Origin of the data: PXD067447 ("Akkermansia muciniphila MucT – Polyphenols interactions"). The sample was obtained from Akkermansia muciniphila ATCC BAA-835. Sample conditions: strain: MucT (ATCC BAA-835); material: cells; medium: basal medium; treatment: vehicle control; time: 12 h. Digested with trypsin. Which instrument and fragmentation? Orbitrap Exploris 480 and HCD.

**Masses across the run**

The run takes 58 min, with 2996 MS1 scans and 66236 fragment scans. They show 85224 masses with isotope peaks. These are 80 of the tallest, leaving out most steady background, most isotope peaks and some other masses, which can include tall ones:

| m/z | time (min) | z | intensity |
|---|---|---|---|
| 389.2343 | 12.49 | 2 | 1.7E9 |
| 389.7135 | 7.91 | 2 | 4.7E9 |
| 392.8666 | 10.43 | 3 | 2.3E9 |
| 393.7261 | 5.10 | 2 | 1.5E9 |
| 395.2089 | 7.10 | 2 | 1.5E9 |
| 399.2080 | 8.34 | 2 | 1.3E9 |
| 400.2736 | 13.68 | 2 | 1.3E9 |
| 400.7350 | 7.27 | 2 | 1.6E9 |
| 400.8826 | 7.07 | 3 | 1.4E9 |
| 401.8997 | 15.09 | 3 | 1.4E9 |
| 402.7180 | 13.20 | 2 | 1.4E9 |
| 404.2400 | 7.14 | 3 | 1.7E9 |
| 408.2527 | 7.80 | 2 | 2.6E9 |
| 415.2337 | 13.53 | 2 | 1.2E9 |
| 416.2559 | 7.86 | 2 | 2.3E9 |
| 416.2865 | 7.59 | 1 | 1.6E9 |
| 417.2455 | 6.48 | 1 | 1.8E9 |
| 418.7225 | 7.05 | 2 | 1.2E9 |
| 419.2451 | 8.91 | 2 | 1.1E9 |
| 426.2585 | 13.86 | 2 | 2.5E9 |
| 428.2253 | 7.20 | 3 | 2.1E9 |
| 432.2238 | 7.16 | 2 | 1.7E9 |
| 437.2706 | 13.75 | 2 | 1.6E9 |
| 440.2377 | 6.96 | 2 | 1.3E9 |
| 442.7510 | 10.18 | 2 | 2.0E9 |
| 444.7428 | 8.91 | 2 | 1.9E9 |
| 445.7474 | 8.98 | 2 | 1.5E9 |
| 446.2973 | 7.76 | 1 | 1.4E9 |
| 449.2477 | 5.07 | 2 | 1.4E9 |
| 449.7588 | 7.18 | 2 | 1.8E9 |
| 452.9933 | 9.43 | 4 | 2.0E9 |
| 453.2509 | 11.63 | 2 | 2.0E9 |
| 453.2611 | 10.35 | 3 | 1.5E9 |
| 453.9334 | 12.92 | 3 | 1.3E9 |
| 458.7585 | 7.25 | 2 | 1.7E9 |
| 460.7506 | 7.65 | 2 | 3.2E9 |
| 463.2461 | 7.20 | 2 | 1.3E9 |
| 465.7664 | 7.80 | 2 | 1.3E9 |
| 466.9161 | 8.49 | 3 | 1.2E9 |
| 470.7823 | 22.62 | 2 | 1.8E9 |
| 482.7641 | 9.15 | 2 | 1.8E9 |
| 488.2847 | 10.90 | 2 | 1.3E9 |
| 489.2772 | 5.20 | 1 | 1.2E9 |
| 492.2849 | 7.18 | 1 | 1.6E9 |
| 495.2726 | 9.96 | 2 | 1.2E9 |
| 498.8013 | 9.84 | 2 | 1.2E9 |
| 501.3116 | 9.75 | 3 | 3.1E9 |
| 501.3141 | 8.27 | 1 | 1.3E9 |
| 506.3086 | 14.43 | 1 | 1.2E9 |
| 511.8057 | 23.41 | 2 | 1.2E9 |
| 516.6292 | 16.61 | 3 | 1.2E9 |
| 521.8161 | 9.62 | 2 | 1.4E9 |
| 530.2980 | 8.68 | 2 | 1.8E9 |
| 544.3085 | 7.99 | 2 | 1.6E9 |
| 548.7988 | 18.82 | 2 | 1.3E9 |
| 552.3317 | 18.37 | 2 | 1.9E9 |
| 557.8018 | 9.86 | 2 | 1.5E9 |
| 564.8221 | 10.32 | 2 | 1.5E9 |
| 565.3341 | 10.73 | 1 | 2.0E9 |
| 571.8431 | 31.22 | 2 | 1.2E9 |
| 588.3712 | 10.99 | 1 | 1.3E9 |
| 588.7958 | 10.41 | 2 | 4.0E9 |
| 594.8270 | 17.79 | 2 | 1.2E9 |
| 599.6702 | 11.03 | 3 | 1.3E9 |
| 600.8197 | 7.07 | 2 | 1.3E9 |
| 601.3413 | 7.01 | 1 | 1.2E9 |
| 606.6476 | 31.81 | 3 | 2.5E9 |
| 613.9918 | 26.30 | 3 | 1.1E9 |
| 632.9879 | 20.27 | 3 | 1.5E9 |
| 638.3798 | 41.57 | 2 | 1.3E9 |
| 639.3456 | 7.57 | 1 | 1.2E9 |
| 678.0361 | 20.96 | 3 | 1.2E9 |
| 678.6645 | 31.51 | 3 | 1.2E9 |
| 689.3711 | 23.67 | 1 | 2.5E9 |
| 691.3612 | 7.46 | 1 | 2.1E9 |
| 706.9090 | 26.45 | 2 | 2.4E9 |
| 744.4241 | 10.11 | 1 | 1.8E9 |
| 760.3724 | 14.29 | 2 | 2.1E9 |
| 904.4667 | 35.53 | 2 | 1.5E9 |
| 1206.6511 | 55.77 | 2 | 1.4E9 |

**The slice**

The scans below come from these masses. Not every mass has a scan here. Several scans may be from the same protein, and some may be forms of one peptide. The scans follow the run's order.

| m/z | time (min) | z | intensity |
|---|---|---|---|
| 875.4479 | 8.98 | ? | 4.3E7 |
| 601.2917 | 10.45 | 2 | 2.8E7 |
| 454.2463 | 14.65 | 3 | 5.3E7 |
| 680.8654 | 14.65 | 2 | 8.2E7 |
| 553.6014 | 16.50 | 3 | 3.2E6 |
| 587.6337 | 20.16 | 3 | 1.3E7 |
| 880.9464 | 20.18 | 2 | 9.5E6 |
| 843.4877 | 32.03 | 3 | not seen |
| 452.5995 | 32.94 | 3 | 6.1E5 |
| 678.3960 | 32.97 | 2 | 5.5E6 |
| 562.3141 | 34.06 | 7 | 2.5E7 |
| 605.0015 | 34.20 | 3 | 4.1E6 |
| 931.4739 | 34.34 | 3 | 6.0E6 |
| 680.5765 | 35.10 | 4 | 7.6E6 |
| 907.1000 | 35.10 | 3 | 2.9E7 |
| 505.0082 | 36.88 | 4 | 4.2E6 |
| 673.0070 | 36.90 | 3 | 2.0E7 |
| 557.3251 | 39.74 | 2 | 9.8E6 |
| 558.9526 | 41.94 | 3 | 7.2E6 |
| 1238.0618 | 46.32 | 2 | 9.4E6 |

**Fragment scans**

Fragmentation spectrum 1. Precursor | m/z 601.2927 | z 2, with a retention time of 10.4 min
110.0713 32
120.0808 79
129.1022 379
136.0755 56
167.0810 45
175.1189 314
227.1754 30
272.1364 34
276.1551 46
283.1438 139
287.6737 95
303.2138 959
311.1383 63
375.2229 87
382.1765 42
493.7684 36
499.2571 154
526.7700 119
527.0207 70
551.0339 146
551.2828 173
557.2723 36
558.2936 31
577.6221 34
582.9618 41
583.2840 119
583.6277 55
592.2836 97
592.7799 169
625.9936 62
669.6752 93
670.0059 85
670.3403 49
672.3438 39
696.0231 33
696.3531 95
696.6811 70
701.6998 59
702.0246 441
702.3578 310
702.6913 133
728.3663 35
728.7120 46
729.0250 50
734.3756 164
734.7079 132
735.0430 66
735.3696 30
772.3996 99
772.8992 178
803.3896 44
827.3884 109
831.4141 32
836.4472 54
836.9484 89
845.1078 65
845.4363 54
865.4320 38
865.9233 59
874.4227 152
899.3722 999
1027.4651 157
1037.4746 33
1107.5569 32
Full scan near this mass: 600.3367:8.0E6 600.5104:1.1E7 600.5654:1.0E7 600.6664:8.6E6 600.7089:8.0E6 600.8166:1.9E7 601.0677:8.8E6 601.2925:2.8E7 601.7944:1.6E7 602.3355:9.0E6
Interpreted peaks: {"y1": 175.1189, "y2": 303.2138, "y4 2+": 287.6737, "b2": 311.1383, "b3": 382.1765, "b7": 899.3722, "b8": 1027.4651, "y5-NH3": 672.3438, "y6-NH3": 803.3896, "y7-NH3": 874.4227, "y8-NH3": 1037.4746, "a2": 283.1438, "p-H2O 2+": 592.2836, "p-NH3 2+": 592.7799, "internal DR": 272.1364, "imm(F)": 120.0808, "imm(Y)": 136.0755}
Best hit: FYAMDRDKR, probability 99%
Protein: 2,3-bisphosphoglycerate-independent phosphoglycerate mutase (gpmI, B2UMU5)

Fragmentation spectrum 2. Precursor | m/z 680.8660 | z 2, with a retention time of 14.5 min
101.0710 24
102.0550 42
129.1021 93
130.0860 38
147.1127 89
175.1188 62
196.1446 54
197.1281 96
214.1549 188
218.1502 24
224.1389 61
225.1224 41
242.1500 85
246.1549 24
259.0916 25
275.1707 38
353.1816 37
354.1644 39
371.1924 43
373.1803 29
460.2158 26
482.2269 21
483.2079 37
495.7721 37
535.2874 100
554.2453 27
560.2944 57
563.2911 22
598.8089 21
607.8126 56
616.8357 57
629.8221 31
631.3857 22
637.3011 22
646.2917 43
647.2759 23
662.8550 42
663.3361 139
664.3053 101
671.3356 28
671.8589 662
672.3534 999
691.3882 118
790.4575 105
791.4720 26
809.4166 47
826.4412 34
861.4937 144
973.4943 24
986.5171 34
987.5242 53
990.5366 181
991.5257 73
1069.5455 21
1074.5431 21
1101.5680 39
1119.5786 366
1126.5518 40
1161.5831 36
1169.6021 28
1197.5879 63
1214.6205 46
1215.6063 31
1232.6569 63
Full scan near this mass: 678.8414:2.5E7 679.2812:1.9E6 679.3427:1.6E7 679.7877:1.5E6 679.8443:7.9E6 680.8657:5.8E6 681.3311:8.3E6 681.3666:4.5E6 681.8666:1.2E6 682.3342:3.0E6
Interpreted peaks: {"y1": 147.1127, "y2": 218.1502, "y3": 275.1707, "y5": 535.2874, "y6": 691.3882, "y7": 790.4575, "y8": 861.4937, "y9": 990.5366, "y9 2+": 495.7721, "y10": 1119.5786, "y10 2+": 560.2944, "y11": 1232.6569, "y11 2+": 616.8357, "b2": 242.1500, "b3": 371.1924, "b7": 826.4412, "b11": 1214.6205, "b11 2+": 607.8126, "y1-H2O": 129.1021, "y1-NH3": 130.0860, "y10-H2O": 1101.5680, "b2-H2O": 224.1389, "b2-NH3": 225.1224, "b3-H2O": 353.1816, "b3-NH3": 354.1644, "b4-H2O": 482.2269, "b4-NH3": 483.2079, "b5-NH3": 554.2453, "b7-NH3": 809.4166, "b10-NH3": 1126.5518, "b10-H2O 2+": 563.2911, "b11-NH3": 1197.5879, "b11-H2O 2+": 598.8089, "a1": 101.0710, "a2": 214.1549, "p-H2O 2+": 671.8589, "p-NH3 2+": 672.3534, "internal EE": 259.0916, "imm(E)": 102.0550}
Best hit: QLEEAVRPYGAK, probability 99%
Protein: 2,3-bisphosphoglycerate-independent phosphoglycerate mutase (gpmI, B2UMU5)

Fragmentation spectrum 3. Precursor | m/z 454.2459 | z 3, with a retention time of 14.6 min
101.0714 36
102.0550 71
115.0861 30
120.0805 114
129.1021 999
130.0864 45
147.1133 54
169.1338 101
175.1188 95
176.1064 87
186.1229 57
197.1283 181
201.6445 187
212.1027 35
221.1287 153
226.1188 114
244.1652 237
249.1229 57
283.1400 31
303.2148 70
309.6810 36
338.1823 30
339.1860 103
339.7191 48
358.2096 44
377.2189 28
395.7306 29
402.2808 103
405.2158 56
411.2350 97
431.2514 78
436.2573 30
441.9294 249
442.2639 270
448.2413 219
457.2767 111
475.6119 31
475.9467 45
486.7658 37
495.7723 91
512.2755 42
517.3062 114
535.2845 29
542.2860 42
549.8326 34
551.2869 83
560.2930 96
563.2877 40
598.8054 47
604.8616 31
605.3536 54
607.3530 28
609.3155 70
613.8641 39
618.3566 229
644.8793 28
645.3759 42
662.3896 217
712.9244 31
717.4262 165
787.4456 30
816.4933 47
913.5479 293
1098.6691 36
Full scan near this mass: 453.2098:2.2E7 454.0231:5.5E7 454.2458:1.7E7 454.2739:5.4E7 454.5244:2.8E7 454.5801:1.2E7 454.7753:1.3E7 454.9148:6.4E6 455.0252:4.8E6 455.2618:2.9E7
The same neutral mass as scan 2, at another charge and at about the same time. Recurring here: scan 2's y1, y5, y9 2+ and y10 2+.
Interpreted peaks: {"y1": 147.1133, "y5": 535.2845, "y7 2+": 395.7306, "y8 2+": 431.2514, "y9 2+": 495.7723, "y10 2+": 560.2930, "y1-H2O": 129.1021, "y1-NH3": 130.0864, "y9-H2O 2+": 486.7658, "y10-H2O 2+": 551.2869, "b7-NH3 2+": 405.2158, "b10-H2O 2+": 563.2877, "b11-H2O 2+": 598.8054, "a1": 101.0714, "p-H2O 3+": 448.2413, "imm(E)": 102.0550}
Best hit: QLEEAVRPYGAK, probability 90%
Protein: 2,3-bisphosphoglycerate-independent phosphoglycerate mutase (gpmI, B2UMU5)
Apparently also in the isolation window: IKFTPQGKPVVTDVKR (4+, m/z 454.02): y1 175.1188, y2 303.2148, y3 402.2808, y4 517.3062, y5 618.3566, y6 717.4262, y7 816.4933, y8 913.5479, y10 1098.6691

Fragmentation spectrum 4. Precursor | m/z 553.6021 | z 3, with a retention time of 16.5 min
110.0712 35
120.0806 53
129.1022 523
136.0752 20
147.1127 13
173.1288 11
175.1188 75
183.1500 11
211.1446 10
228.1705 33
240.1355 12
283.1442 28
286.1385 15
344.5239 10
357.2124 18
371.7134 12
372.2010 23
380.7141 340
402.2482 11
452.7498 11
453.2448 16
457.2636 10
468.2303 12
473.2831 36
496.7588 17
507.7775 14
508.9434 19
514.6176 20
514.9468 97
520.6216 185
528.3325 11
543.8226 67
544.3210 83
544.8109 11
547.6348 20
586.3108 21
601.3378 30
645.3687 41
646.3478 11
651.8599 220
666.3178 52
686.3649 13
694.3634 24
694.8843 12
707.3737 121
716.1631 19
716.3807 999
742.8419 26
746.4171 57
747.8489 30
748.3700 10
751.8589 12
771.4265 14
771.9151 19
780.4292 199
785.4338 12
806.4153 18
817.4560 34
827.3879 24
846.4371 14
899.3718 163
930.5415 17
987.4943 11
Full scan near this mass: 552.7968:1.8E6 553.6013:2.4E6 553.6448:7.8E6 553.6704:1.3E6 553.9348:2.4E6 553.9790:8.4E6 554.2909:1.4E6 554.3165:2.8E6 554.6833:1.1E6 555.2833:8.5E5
Interpreted peaks: {"y1": 175.1188, "y5 2+": 380.7141, "b7": 899.3718, "b11 2+": 742.8419, "y5-H2O 2+": 371.7134, "y5-NH3 2+": 372.2010, "y10-NH3 2+": 666.3178, "y11-NH3 2+": 747.8489, "a2": 283.1442, "internal DKRW": 586.3108, "imm(F)": 120.0806, "imm(Y)": 136.0752}
Best hit: FYAMDRDKRWDR, probability 60% / another sequence or form, probability 40%
Protein: 2,3-bisphosphoglycerate-independent phosphoglycerate mutase (gpmI, B2UMU5), if the peptide is right
Apparently also in the isolation window: VKETDRIATTAANLR (3+, m/z 553.64): b2 228.1705, b3 357.2124, y3 402.2482, y4 473.2831, y5 544.3210, y6 645.3687, y7 746.4171, y8 817.4560, y9 930.5415

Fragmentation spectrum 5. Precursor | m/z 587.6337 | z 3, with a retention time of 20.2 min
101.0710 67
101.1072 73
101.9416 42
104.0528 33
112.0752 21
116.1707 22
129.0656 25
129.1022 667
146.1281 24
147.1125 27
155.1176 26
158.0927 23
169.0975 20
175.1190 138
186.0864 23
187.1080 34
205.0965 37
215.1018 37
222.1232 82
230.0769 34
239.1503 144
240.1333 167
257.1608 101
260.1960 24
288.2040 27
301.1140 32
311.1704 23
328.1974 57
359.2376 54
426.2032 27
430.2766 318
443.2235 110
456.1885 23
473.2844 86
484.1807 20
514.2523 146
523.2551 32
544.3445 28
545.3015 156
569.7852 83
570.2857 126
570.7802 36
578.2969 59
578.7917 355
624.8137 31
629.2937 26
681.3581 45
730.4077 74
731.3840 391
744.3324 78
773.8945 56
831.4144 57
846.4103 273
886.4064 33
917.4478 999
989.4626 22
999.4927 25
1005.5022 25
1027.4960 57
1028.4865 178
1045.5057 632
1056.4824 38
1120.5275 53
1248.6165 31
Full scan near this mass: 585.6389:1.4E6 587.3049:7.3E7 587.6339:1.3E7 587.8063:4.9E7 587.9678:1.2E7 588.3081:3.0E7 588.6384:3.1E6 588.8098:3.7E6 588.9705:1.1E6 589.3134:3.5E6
Interpreted peaks: {"y1": 147.1125, "y2": 260.1960, "y5": 544.3445, "y7": 730.4077, "y10": 1005.5022, "y11": 1120.5275, "y12": 1248.6165, "y12 2+": 624.8137, "y13 2+": 681.3581, "y15 2+": 773.8945, "y16 2+": 831.4144, "b2": 215.1018, "y1-H2O": 129.1022, "a2": 187.1080, "imm(K)": 101.1072, "imm(M)": 104.0528}
Best hit: VDNAIKDGSMGENAVLK, probability 90%
Protein: 2,3-bisphosphoglycerate-independent phosphoglycerate mutase (gpmI, B2UMU5)
Apparently also in the isolation window: KQADWDAALR (2+, m/z 587.30): y1 175.1190, b2 257.1608, y2 288.2040, b3 328.1974, y3 359.2376, y4 430.2766, b4 443.2235, y5 545.3015, y6 731.3840, b6 744.3324, y7 846.4103, b8 886.4064, y8 917.4478, b9 999.4927, y9 1045.5057

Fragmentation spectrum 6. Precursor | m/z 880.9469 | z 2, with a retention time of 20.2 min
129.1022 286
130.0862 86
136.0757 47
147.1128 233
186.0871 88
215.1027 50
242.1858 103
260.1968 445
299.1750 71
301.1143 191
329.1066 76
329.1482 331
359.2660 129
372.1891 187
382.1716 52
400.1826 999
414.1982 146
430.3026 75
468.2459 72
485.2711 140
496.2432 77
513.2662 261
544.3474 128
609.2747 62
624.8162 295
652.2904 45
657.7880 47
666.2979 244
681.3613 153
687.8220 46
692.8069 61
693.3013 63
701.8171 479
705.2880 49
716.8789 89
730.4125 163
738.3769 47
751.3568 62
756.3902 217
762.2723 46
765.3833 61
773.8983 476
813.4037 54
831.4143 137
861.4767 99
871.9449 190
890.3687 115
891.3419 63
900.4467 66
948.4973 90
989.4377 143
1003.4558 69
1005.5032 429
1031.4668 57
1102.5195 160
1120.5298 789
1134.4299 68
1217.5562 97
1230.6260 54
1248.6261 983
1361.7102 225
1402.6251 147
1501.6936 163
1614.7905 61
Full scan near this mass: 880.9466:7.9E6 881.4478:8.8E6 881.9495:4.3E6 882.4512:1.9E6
Same neutral mass as scan 5, in a different charge state and at about the same time. Shared peaks include scan 5's y7, y10, y11, y12, y12 2+, y13 2+, y15 2+ and y16 2+.
Interpreted peaks: {"y1": 147.1128, "y2": 260.1968, "y3": 359.2660, "y4": 430.3026, "y5": 544.3474, "y7": 730.4125, "y10": 1005.5032, "y11": 1120.5298, "y12": 1248.6261, "y12 2+": 624.8162, "y13": 1361.7102, "y13 2+": 681.3613, "y14 2+": 716.8789, "y15 2+": 773.8983, "y16 2+": 831.4143, "b2": 215.1027, "b3": 329.1482, "b4": 400.1826, "b5": 513.2662, "b7": 756.3902, "b8": 813.4037, "b9": 900.4467, "b12": 1217.5562, "b12 2+": 609.2747, "b13 2+": 666.2979, "b14": 1402.6251, "b14 2+": 701.8171, "b15": 1501.6936, "b15 2+": 751.3568, "b16": 1614.7905, "y1-H2O": 129.1022, "y1-NH3": 130.0862, "y2-H2O": 242.1858, "y11-H2O": 1102.5195, "y12-H2O": 1230.6260, "y15-NH3 2+": 765.3833, "b4-H2O": 382.1716, "b5-NH3": 496.2432, "b7-H2O": 738.3769, "b13-NH3 2+": 657.7880, "b14-H2O 2+": 692.8069, "b14-NH3 2+": 693.3013, "a4": 372.1891, "a5": 485.2711, "p-H2O 2+": 871.9449, "internal NA": 186.0871, "internal DNA": 301.1143, "internal DNAI": 414.1982}
Best hit: VDNAIKDGSMGENAVLK, probability 99%
Protein: 2,3-bisphosphoglycerate-independent phosphoglycerate mutase (gpmI, B2UMU5)

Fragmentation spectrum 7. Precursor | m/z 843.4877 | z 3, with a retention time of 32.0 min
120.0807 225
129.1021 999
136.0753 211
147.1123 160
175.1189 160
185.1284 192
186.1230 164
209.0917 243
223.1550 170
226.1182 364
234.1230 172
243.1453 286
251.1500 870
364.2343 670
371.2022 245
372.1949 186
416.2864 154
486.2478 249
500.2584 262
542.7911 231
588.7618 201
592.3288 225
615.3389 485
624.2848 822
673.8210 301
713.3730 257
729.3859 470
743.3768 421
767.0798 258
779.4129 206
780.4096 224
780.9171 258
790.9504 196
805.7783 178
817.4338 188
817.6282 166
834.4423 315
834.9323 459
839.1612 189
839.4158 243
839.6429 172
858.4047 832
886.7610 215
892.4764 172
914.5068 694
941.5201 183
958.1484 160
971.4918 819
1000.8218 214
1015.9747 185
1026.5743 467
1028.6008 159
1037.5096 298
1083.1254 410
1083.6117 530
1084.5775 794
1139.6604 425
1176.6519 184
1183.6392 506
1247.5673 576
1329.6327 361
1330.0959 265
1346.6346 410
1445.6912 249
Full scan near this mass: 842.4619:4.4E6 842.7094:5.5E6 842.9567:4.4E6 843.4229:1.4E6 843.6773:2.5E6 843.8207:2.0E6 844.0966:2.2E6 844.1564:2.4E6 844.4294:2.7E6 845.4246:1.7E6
Interpreted peaks: {"y1": 147.1123, "y4": 416.2864, "y15 2+": 790.9504, "y18 2+": 941.5201, "y20 2+": 1026.5743, "y21 2+": 1083.1254, "y22 2+": 1139.6604, "b2": 251.1500, "b3": 364.2343, "y1-H2O": 129.1021, "a2": 223.1550}
Best hit: LHLLGLVSDGGVHSHINHLIGIVK, probability 90%
Protein: 2,3-bisphosphoglycerate-independent phosphoglycerate mutase (gpmI, B2UMU5)
Apparently also in the isolation window: DDGSVLRFDGNAVVIIDKDNNPR (3+, m/z 843.76): y1 175.1189, y4 500.2584, y6 743.3768, y7 858.4047, y8 971.4918, y9 1084.5775, y10 1183.6392, b12 1247.5673, b13 1346.6346

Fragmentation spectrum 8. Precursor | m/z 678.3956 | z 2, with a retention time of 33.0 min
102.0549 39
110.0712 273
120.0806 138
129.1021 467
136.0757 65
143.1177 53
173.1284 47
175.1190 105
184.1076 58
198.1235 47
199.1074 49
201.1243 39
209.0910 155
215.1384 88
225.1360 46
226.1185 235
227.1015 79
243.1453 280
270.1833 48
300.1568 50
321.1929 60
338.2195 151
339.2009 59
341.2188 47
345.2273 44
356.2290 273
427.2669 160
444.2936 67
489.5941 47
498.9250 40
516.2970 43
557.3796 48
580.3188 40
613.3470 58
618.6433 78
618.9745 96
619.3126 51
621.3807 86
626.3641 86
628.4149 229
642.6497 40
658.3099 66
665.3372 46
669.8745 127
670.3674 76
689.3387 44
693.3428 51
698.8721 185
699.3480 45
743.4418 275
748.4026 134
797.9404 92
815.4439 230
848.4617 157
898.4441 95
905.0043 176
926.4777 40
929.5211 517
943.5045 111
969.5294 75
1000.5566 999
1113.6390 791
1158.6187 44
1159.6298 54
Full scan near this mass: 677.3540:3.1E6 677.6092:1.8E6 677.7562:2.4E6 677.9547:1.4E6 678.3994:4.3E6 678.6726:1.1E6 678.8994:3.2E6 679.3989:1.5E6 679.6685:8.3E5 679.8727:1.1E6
Interpreted peaks: {"y1": 175.1190, "y3": 345.2273, "y4": 444.2936, "y5": 557.3796, "y6": 628.4149, "y7": 743.4418, "y8": 929.5211, "y9": 1000.5566, "y10": 1113.6390, "b2": 243.1453, "b3": 356.2290, "b4": 427.2669, "b5": 613.3470, "b2-H2O": 225.1360, "b2-NH3": 226.1185, "b3-H2O": 338.2195, "b3-NH3": 339.2009, "p-NH3 2+": 669.8745, "internal VLG": 270.1833, "internal DAI": 300.1568}
Best hit: NKLAWDAIVLGR, probability 99%
Protein: 2,3-bisphosphoglycerate-independent phosphoglycerate mutase (gpmI, B2UMU5)

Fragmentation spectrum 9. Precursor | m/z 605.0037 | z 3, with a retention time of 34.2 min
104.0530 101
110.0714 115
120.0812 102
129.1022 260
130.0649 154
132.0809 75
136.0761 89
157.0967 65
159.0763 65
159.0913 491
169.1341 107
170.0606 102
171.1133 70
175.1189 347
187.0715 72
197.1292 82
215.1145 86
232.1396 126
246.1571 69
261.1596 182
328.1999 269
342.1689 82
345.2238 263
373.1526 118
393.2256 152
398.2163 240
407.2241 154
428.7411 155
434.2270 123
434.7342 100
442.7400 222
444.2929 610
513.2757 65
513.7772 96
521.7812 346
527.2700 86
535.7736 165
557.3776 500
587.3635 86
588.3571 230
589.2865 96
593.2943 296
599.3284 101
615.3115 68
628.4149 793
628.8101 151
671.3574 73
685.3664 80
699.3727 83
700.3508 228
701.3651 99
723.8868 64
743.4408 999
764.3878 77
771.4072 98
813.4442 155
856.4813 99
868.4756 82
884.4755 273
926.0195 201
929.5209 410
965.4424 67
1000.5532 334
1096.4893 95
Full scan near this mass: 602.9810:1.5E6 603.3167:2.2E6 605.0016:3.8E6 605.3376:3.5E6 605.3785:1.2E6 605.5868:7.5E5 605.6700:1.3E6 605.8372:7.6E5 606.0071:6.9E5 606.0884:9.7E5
Against scan 8, the neutral mass is about 457.21 Da heavier. Shared peaks include that scan's y1, y3, y4, y5, y6, y7, y8 and y9. Moved by the same mass: scan 8's b2 to 700.3508 (b5 here), b3 to 813.4442 (b6 here), b4 to 884.4755 (b7 here).
Interpreted peaks: {"y1": 175.1189, "y2": 232.1396, "y3": 345.2238, "y4": 444.2929, "y5": 557.3776, "y6": 628.4149, "y7": 743.4408, "y8": 929.5209, "y9": 1000.5532, "b5": 700.3508, "b6": 813.4442, "b6 2+": 407.2241, "b7": 884.4755, "b7 2+": 442.7400, "b8 2+": 535.7736, "b9 2+": 593.2943, "b10 2+": 628.8101, "y2-NH3": 215.1145, "y3-NH3": 328.1999, "b5-NH3 2+": 342.1689, "b6-H2O 2+": 398.2163, "b7-NH3 2+": 434.2270, "b8-NH3 2+": 527.2700, "a7": 856.4813, "p-NH3 3+": 599.3284, "internal DA-CO": 159.0763, "internal LG": 171.1133, "internal DA": 187.0715, "internal AWD": 373.1526, "imm(W)": 159.0913}
Best hit: WDRNKLAWDAIVLGR, probability 99%
Protein: 2,3-bisphosphoglycerate-independent phosphoglycerate mutase (gpmI, B2UMU5)

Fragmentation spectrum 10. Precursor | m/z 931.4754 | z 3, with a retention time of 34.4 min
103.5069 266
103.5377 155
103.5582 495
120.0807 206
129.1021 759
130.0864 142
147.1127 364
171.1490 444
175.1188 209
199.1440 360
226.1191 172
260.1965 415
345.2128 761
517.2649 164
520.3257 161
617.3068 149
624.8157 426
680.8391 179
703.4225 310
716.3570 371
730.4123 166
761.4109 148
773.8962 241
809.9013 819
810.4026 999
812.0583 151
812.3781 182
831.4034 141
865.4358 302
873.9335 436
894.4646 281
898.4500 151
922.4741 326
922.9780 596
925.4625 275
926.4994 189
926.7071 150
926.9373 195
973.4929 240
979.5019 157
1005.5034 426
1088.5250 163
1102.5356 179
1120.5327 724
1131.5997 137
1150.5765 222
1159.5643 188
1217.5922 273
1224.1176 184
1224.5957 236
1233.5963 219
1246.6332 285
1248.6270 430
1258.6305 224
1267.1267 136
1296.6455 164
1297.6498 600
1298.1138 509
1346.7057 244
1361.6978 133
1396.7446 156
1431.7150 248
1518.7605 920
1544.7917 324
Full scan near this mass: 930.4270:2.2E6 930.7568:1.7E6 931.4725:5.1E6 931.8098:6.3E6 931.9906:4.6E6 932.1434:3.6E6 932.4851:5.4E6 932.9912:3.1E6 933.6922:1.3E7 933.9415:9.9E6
Relative to scan 5, the neutral mass is about 1031.53 Da heavier. The peaks in common include scan 5's y2, y7, y10, y11, y12, y12 2+, y15 2+ and y16 2+. Shifted by that mass: that scan's b2 to 1246.6332 (b10 here).
Interpreted peaks: {"y1": 147.1127, "y2": 260.1965, "y7": 730.4123, "y10": 1005.5034, "y11": 1120.5327, "y12": 1248.6270, "y12 2+": 624.8157, "y13": 1361.6978, "y15 2+": 773.8962, "y16 2+": 831.4034, "y22 2+": 1224.1176, "y23 2+": 1297.6498, "y23 3+": 865.4358, "y24 3+": 898.4500, "b2": 199.1440, "b9": 1131.5997, "b10": 1246.6332, "b11 2+": 680.8391, "b12": 1431.7150, "b12 2+": 716.3570, "b13": 1544.7917, "b15 2+": 894.4646, "b16 2+": 922.9780, "b22 2+": 1217.5922, "b23 2+": 1267.1267, "y1-H2O": 129.1021, "y1-NH3": 130.0864, "y11-H2O": 1102.5356, "a2": 171.1490, "p-H2O 3+": 925.4625, "imm(F)": 120.0807}
Best hit: VVFQDLC[Propionamide]RVDNAIKDGSMGENAVLK, probability 65% / another sequence or form, probability 35%
Protein: 2,3-bisphosphoglycerate-independent phosphoglycerate mutase (gpmI, B2UMU5), if the peptide is right

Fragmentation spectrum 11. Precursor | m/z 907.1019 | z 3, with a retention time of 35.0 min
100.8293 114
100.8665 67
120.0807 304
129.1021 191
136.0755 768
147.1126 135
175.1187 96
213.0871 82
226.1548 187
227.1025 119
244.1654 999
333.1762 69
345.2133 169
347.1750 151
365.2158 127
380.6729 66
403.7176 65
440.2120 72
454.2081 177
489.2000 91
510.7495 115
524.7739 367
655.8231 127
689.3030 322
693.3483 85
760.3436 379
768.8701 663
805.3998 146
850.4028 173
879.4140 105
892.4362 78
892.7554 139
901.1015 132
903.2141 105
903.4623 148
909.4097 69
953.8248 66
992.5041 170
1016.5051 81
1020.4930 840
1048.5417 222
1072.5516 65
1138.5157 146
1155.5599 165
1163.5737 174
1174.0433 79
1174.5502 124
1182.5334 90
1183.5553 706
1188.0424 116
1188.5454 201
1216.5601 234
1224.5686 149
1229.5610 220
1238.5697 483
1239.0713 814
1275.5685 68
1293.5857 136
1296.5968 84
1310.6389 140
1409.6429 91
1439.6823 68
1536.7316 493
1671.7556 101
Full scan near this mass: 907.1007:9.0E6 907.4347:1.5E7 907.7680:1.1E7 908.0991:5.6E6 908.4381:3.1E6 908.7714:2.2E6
Interpreted peaks: {"y1": 147.1126, "y2": 244.1654, "y3": 345.2133, "y6 2+": 365.2158, "y9": 1048.5417, "y9 2+": 524.7739, "y10": 1163.5737, "y11": 1310.6389, "y11 2+": 655.8231, "y12": 1439.6823, "y13": 1536.7316, "y13 2+": 768.8701, "y14 2+": 850.4028, "b6": 689.3030, "b7": 760.3436, "b7 2+": 380.6729, "b8 2+": 454.2081, "b9": 1020.4930, "b9 2+": 510.7495, "b10": 1183.5553, "b12": 1409.6429, "b14": 1671.7556, "b19 2+": 1138.5157, "b20 2+": 1188.0424, "b21 2+": 1238.5697, "y1-H2O": 129.1021, "y2-H2O": 226.1548, "y20-NH3 2+": 1174.0433, "b21-H2O 2+": 1229.5610, "a9": 992.5041, "a10": 1155.5599, "p-H2O 3+": 901.1015, "internal PE": 227.1025, "internal PEFD": 489.2000, "imm(F)": 120.0807, "imm(Y)": 136.0755, "y20-NH3 2+ isotope": 1174.5502, "b20 2+ isotope": 1188.5454, "b21 2+ isotope": 1239.0713}
Best hit: ARQMSDAFLYPEFDGFDREVTPK, probability 99%
Protein: 2,3-bisphosphoglycerate-independent phosphoglycerate mutase (gpmI, B2UMU5)

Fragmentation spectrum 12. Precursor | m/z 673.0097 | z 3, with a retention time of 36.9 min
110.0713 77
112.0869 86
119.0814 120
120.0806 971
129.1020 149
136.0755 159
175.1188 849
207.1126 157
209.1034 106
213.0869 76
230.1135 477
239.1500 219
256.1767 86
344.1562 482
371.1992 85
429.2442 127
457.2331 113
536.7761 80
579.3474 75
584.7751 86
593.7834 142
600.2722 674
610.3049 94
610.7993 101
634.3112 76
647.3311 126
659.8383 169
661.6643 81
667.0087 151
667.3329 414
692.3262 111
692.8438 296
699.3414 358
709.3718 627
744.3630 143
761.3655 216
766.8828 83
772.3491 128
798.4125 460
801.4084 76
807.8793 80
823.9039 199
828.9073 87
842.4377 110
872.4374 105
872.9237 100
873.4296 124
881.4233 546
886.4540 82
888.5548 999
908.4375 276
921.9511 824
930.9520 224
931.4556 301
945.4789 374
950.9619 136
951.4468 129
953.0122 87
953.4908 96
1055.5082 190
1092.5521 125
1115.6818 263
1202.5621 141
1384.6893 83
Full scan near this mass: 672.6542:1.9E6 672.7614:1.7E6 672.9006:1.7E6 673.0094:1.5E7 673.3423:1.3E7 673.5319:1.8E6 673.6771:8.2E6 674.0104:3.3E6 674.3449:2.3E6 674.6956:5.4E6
Interpreted peaks: {"y1": 175.1188, "y8 2+": 536.7761, "y9 2+": 610.3049, "y10 2+": 659.8383, "y11 2+": 709.3718, "y12 2+": 766.8828, "y13 2+": 823.9039, "y14 2+": 881.4233, "b2": 256.1767, "b3": 371.1992, "b5": 600.2722, "b6": 699.3414, "b7": 798.4125, "b8": 945.4789, "b9": 1092.5521, "b13 2+": 828.9073, "b15 2+": 921.9511, "y3-NH3": 344.1562, "y5-NH3": 647.3311, "y6-NH3": 761.3655, "y7-NH3": 908.4375, "y8-NH3": 1055.5082, "y9-NH3": 1202.5621, "y15-NH3 2+": 950.9619, "b2-NH3": 239.1500, "b2-NH3 2+": 120.0806, "p-H2O 3+": 667.0087, "p-NH3 3+": 667.3329, "imm(R-NH3)": 112.0869}
Best hit: VRDNDVVFFFNFRADR, probability 99%
Protein: 2,3-bisphosphoglycerate-independent phosphoglycerate mutase (gpmI, B2UMU5)

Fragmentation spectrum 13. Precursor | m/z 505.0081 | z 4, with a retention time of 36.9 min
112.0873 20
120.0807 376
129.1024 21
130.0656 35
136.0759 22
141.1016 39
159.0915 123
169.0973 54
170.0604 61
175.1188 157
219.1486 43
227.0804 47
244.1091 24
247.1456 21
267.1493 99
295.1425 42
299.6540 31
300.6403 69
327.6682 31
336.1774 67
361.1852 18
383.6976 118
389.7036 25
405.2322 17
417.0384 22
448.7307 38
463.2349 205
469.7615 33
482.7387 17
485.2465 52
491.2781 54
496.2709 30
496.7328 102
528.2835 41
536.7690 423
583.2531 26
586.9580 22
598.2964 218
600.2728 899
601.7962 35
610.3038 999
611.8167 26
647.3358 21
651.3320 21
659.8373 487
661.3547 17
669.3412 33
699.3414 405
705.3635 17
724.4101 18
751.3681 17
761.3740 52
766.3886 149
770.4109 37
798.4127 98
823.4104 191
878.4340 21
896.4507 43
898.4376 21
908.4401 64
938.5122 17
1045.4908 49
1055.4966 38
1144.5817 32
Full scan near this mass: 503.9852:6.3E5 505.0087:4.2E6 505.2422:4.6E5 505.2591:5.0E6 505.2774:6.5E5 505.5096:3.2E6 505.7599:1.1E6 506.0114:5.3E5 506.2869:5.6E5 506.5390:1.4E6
The same neutral mass as scan 12, in a different charge state and at about the same time. Shared peaks include scan 12's b5, b6, b7, y1, y8 2+, y9 2+ and y10 2+.
Interpreted peaks: {"y1": 175.1188, "y3": 361.1852, "y6 2+": 389.7036, "y7 2+": 463.2349, "y8 2+": 536.7690, "y9 2+": 610.3038, "y10 2+": 659.8373, "b4": 485.2465, "b5": 600.2728, "b5 2+": 300.6403, "b6": 699.3414, "b7": 798.4127, "y6-NH3": 761.3740, "y7-NH3": 908.4401, "y8-NH3": 1055.4966, "y9-NH3 2+": 601.7962, "b2-NH3 2+": 120.0807, "a7": 770.4109, "internal VF-CO": 219.1486, "internal VF": 247.1456, "internal FF-CO": 267.1493, "internal FF": 295.1425, "imm(R-NH3)": 112.0873}
Best hit: VRDNDVVFFFNFRADR, probability 99%
Protein: 2,3-bisphosphoglycerate-independent phosphoglycerate mutase (gpmI, B2UMU5)

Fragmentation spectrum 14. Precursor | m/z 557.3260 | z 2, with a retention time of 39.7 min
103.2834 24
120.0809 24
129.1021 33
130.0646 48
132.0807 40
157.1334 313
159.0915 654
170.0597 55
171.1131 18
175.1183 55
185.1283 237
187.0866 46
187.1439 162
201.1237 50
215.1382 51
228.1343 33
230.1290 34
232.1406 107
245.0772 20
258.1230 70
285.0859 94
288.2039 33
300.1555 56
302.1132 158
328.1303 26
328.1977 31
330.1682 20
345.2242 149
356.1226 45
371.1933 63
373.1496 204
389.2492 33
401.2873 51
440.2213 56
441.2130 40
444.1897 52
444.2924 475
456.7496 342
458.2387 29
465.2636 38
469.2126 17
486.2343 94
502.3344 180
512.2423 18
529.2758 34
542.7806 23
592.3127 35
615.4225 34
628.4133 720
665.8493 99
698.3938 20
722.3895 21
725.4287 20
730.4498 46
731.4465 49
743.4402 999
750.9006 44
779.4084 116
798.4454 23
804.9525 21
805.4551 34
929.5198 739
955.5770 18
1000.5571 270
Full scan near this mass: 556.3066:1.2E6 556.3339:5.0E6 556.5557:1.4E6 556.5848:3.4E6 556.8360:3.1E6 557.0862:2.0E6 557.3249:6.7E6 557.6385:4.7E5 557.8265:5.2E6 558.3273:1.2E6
Relative to scan 8, the neutral mass is about 242.14 Da lighter. Shared peaks include scan 8's y1, y3, y4, y6, y7, y8 and y9. Shifted by that mass: that scan's b4 to 185.1283 (b2 here).
Interpreted peaks: {"y1": 175.1183, "y2": 232.1406, "y3": 345.2242, "y4": 444.2924, "y6": 628.4133, "y7": 743.4402, "y8": 929.5198, "y8 2+": 465.2636, "y9": 1000.5571, "b2": 185.1283, "b4": 486.2343, "y3-NH3": 328.1977, "y7-H2O": 725.4287, "y8-NH3 2+": 456.7496, "a2": 157.1334, "a4": 458.2387, "internal LG": 171.1131, "internal AW-CO": 230.1290, "internal AW": 258.1230, "internal DAI": 300.1555, "internal WD": 302.1132, "internal AWD": 373.1496, "internal AWDA": 444.1897, "imm(W)": 159.0915}
Best hit: LAWDAIVLGR, probability 99%
Protein: 2,3-bisphosphoglycerate-independent phosphoglycerate mutase (gpmI, B2UMU5)
Apparently also in the isolation window: TIDELKKLNLPAGVDITIRI (4+, m/z 556.33): b2 215.1382, y2 288.2039, b3 330.1682, y3 401.2873, y4 502.3344, y5 615.4225, y6 730.4498

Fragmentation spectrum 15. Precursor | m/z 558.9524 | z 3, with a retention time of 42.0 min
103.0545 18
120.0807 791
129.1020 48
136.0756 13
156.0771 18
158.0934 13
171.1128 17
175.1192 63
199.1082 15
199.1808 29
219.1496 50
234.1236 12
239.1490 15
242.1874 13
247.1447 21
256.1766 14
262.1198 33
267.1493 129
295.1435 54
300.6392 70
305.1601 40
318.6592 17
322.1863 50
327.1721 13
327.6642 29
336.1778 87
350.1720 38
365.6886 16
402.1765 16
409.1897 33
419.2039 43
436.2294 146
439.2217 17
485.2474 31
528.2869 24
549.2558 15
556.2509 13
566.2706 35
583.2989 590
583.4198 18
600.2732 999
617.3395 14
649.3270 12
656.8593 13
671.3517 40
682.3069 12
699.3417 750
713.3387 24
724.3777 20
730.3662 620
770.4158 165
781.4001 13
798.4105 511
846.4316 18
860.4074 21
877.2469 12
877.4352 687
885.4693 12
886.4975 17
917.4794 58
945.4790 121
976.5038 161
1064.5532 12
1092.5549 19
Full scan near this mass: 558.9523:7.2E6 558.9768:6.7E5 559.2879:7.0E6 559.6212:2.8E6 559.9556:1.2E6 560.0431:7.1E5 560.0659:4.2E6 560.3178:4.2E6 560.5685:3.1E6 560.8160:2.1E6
Against scan 13, the neutral mass is about 342.17 Da lighter. Shared peaks include that scan's b4, b5, b5 2+, b6, b7 and y1. Shifted by that mass, divided by the ion's charge: that scan's y8 2+ to 365.6886 (y5 2+ here), y9 2+ to 439.2217 (y6 2+ here).
Interpreted peaks: {"y1": 175.1192, "y2": 322.1863, "y3": 436.2294, "y4": 583.2989, "y5": 730.3662, "y5 2+": 365.6886, "y6": 877.4352, "y6 2+": 439.2217, "y7": 976.5038, "b2": 256.1766, "b4": 485.2474, "b5": 600.2732, "b5 2+": 300.6392, "b6": 699.3417, "b6 2+": 350.1720, "b7": 798.4105, "b8": 945.4790, "b9": 1092.5549, "y1-NH3": 158.0934, "y2-NH3": 305.1601, "y3-NH3": 419.2039, "y4-NH3": 566.2706, "y5-NH3": 713.3387, "y6-NH3": 860.4074, "b2-NH3": 239.1490, "b2-NH3 2+": 120.0807, "b4-H2O 2+": 234.1236, "a6": 671.3517, "a7": 770.4158, "a8": 917.4794, "a9": 1064.5532, "internal VF-CO": 219.1496, "internal VF": 247.1447, "internal FN": 262.1198, "internal FF-CO": 267.1493, "internal FF": 295.1435, "internal FFN": 409.1897}
Best hit: VRDNDVVFFFNFR, probability 99%
Protein: 2,3-bisphosphoglycerate-independent phosphoglycerate mutase (gpmI, B2UMU5)

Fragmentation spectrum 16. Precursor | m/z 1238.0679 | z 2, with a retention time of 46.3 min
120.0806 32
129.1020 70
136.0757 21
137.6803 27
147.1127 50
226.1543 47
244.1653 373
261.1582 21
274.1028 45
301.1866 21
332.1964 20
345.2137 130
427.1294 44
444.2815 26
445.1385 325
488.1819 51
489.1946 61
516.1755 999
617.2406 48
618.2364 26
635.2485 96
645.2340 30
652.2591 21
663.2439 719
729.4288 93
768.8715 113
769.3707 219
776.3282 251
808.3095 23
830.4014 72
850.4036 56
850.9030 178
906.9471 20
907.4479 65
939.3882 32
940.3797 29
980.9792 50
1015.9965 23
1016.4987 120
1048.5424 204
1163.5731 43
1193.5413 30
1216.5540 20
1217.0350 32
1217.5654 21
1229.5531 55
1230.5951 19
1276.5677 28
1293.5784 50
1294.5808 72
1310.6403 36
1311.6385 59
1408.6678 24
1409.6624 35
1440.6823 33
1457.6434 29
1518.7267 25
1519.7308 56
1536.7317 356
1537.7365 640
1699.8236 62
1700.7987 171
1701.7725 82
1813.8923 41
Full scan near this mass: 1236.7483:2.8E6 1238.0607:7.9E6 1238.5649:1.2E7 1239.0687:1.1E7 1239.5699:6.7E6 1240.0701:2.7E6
Against scan 11, this peptide measures about 244.16 Da lighter. The peaks in common include that scan's y2, y3, y9, y10, y11, y13, y13 2+ and y14 2+. Moved by the same mass: that scan's b6 to 445.1385 (b4 here), b7 to 516.1755 (b5 here), b9 to 776.3282 (b7 here), b10 to 939.3882 (b8 here).
Interpreted peaks: {"y1": 147.1127, "y2": 244.1653, "y3": 345.2137, "y4": 444.2815, "y6": 729.4288, "y9": 1048.5424, "y10": 1163.5731, "y11": 1310.6403, "y13": 1536.7317, "y13 2+": 768.8715, "y14 2+": 850.4036, "y15 2+": 906.9471, "y17 2+": 1015.9965, "b4": 445.1385, "b5": 516.1755, "b6": 663.2439, "b7": 776.3282, "b8": 939.3882, "y1-H2O": 129.1020, "y2-H2O": 226.1543, "y13-H2O": 1518.7267, "b4-H2O": 427.1294, "b6-H2O": 645.2340, "a5": 488.1819, "a6": 635.2485, "p-NH3 2+": 1229.5531, "internal FL": 261.1582, "internal SDA": 274.1028, "internal AFL": 332.1964, "internal PEFD": 489.1946, "imm(F)": 120.0806, "imm(Y)": 136.0757, "y13 isotope": 1537.7365}
Best hit: [Gln->pyro-Glu]-QMSDAFLYPEFDGFDREVTPK, probability 99%
Protein: 2,3-bisphosphoglycerate-independent phosphoglycerate mutase (gpmI, B2UMU5)

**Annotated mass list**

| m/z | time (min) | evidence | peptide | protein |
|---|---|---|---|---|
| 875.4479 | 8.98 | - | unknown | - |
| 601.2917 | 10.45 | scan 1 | FYAMDRDKR | gpmI |
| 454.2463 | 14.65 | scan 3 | QLEEAVRPYGAK | gpmI |
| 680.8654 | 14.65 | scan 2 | QLEEAVRPYGAK | gpmI |
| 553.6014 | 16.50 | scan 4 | FYAMDRDKRWDR (uncertain) | gpmI, if the peptide is right |
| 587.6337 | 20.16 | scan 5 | VDNAIKDGSMGENAVLK | gpmI |
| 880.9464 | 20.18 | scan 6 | VDNAIKDGSMGENAVLK | gpmI |
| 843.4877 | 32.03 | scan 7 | LHLLGLVSDGGVHSHINHLIGIVK | gpmI |
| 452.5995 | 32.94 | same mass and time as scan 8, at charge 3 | NKLAWDAIVLGR | gpmI |
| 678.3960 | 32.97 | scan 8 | NKLAWDAIVLGR | gpmI |
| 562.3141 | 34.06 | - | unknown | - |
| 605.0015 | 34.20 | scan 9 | WDRNKLAWDAIVLGR | gpmI |
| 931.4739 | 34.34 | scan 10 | VVFQDLC[Propionamide]RVDNAIKDGSMGENAVLK (uncertain) | gpmI, if the peptide is right |
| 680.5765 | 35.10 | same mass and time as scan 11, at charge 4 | ARQMSDAFLYPEFDGFDREVTPK | gpmI |
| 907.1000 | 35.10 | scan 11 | ARQMSDAFLYPEFDGFDREVTPK | gpmI |
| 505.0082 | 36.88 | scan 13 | VRDNDVVFFFNFRADR | gpmI |
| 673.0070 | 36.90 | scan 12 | VRDNDVVFFFNFRADR | gpmI |
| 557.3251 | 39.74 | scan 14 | LAWDAIVLGR | gpmI |
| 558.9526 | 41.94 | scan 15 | VRDNDVVFFFNFR | gpmI |
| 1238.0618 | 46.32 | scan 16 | [Gln->pyro-Glu]-QMSDAFLYPEFDGFDREVTPK | gpmI |

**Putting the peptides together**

- Scans 1, 2, 3, 5, 6, 7, 8, 9, 11, 12, 13, 14, 15 and 16: 11 peptides of 2,3-bisphosphoglycerate-independent phosphoglycerate mutase (gpmI, B2UMU5). These scans cover residues 89-105, 116-139, 171-182, 190-213 and 251-289 of its 514 residues. Scans 4 and 10 may belong here too.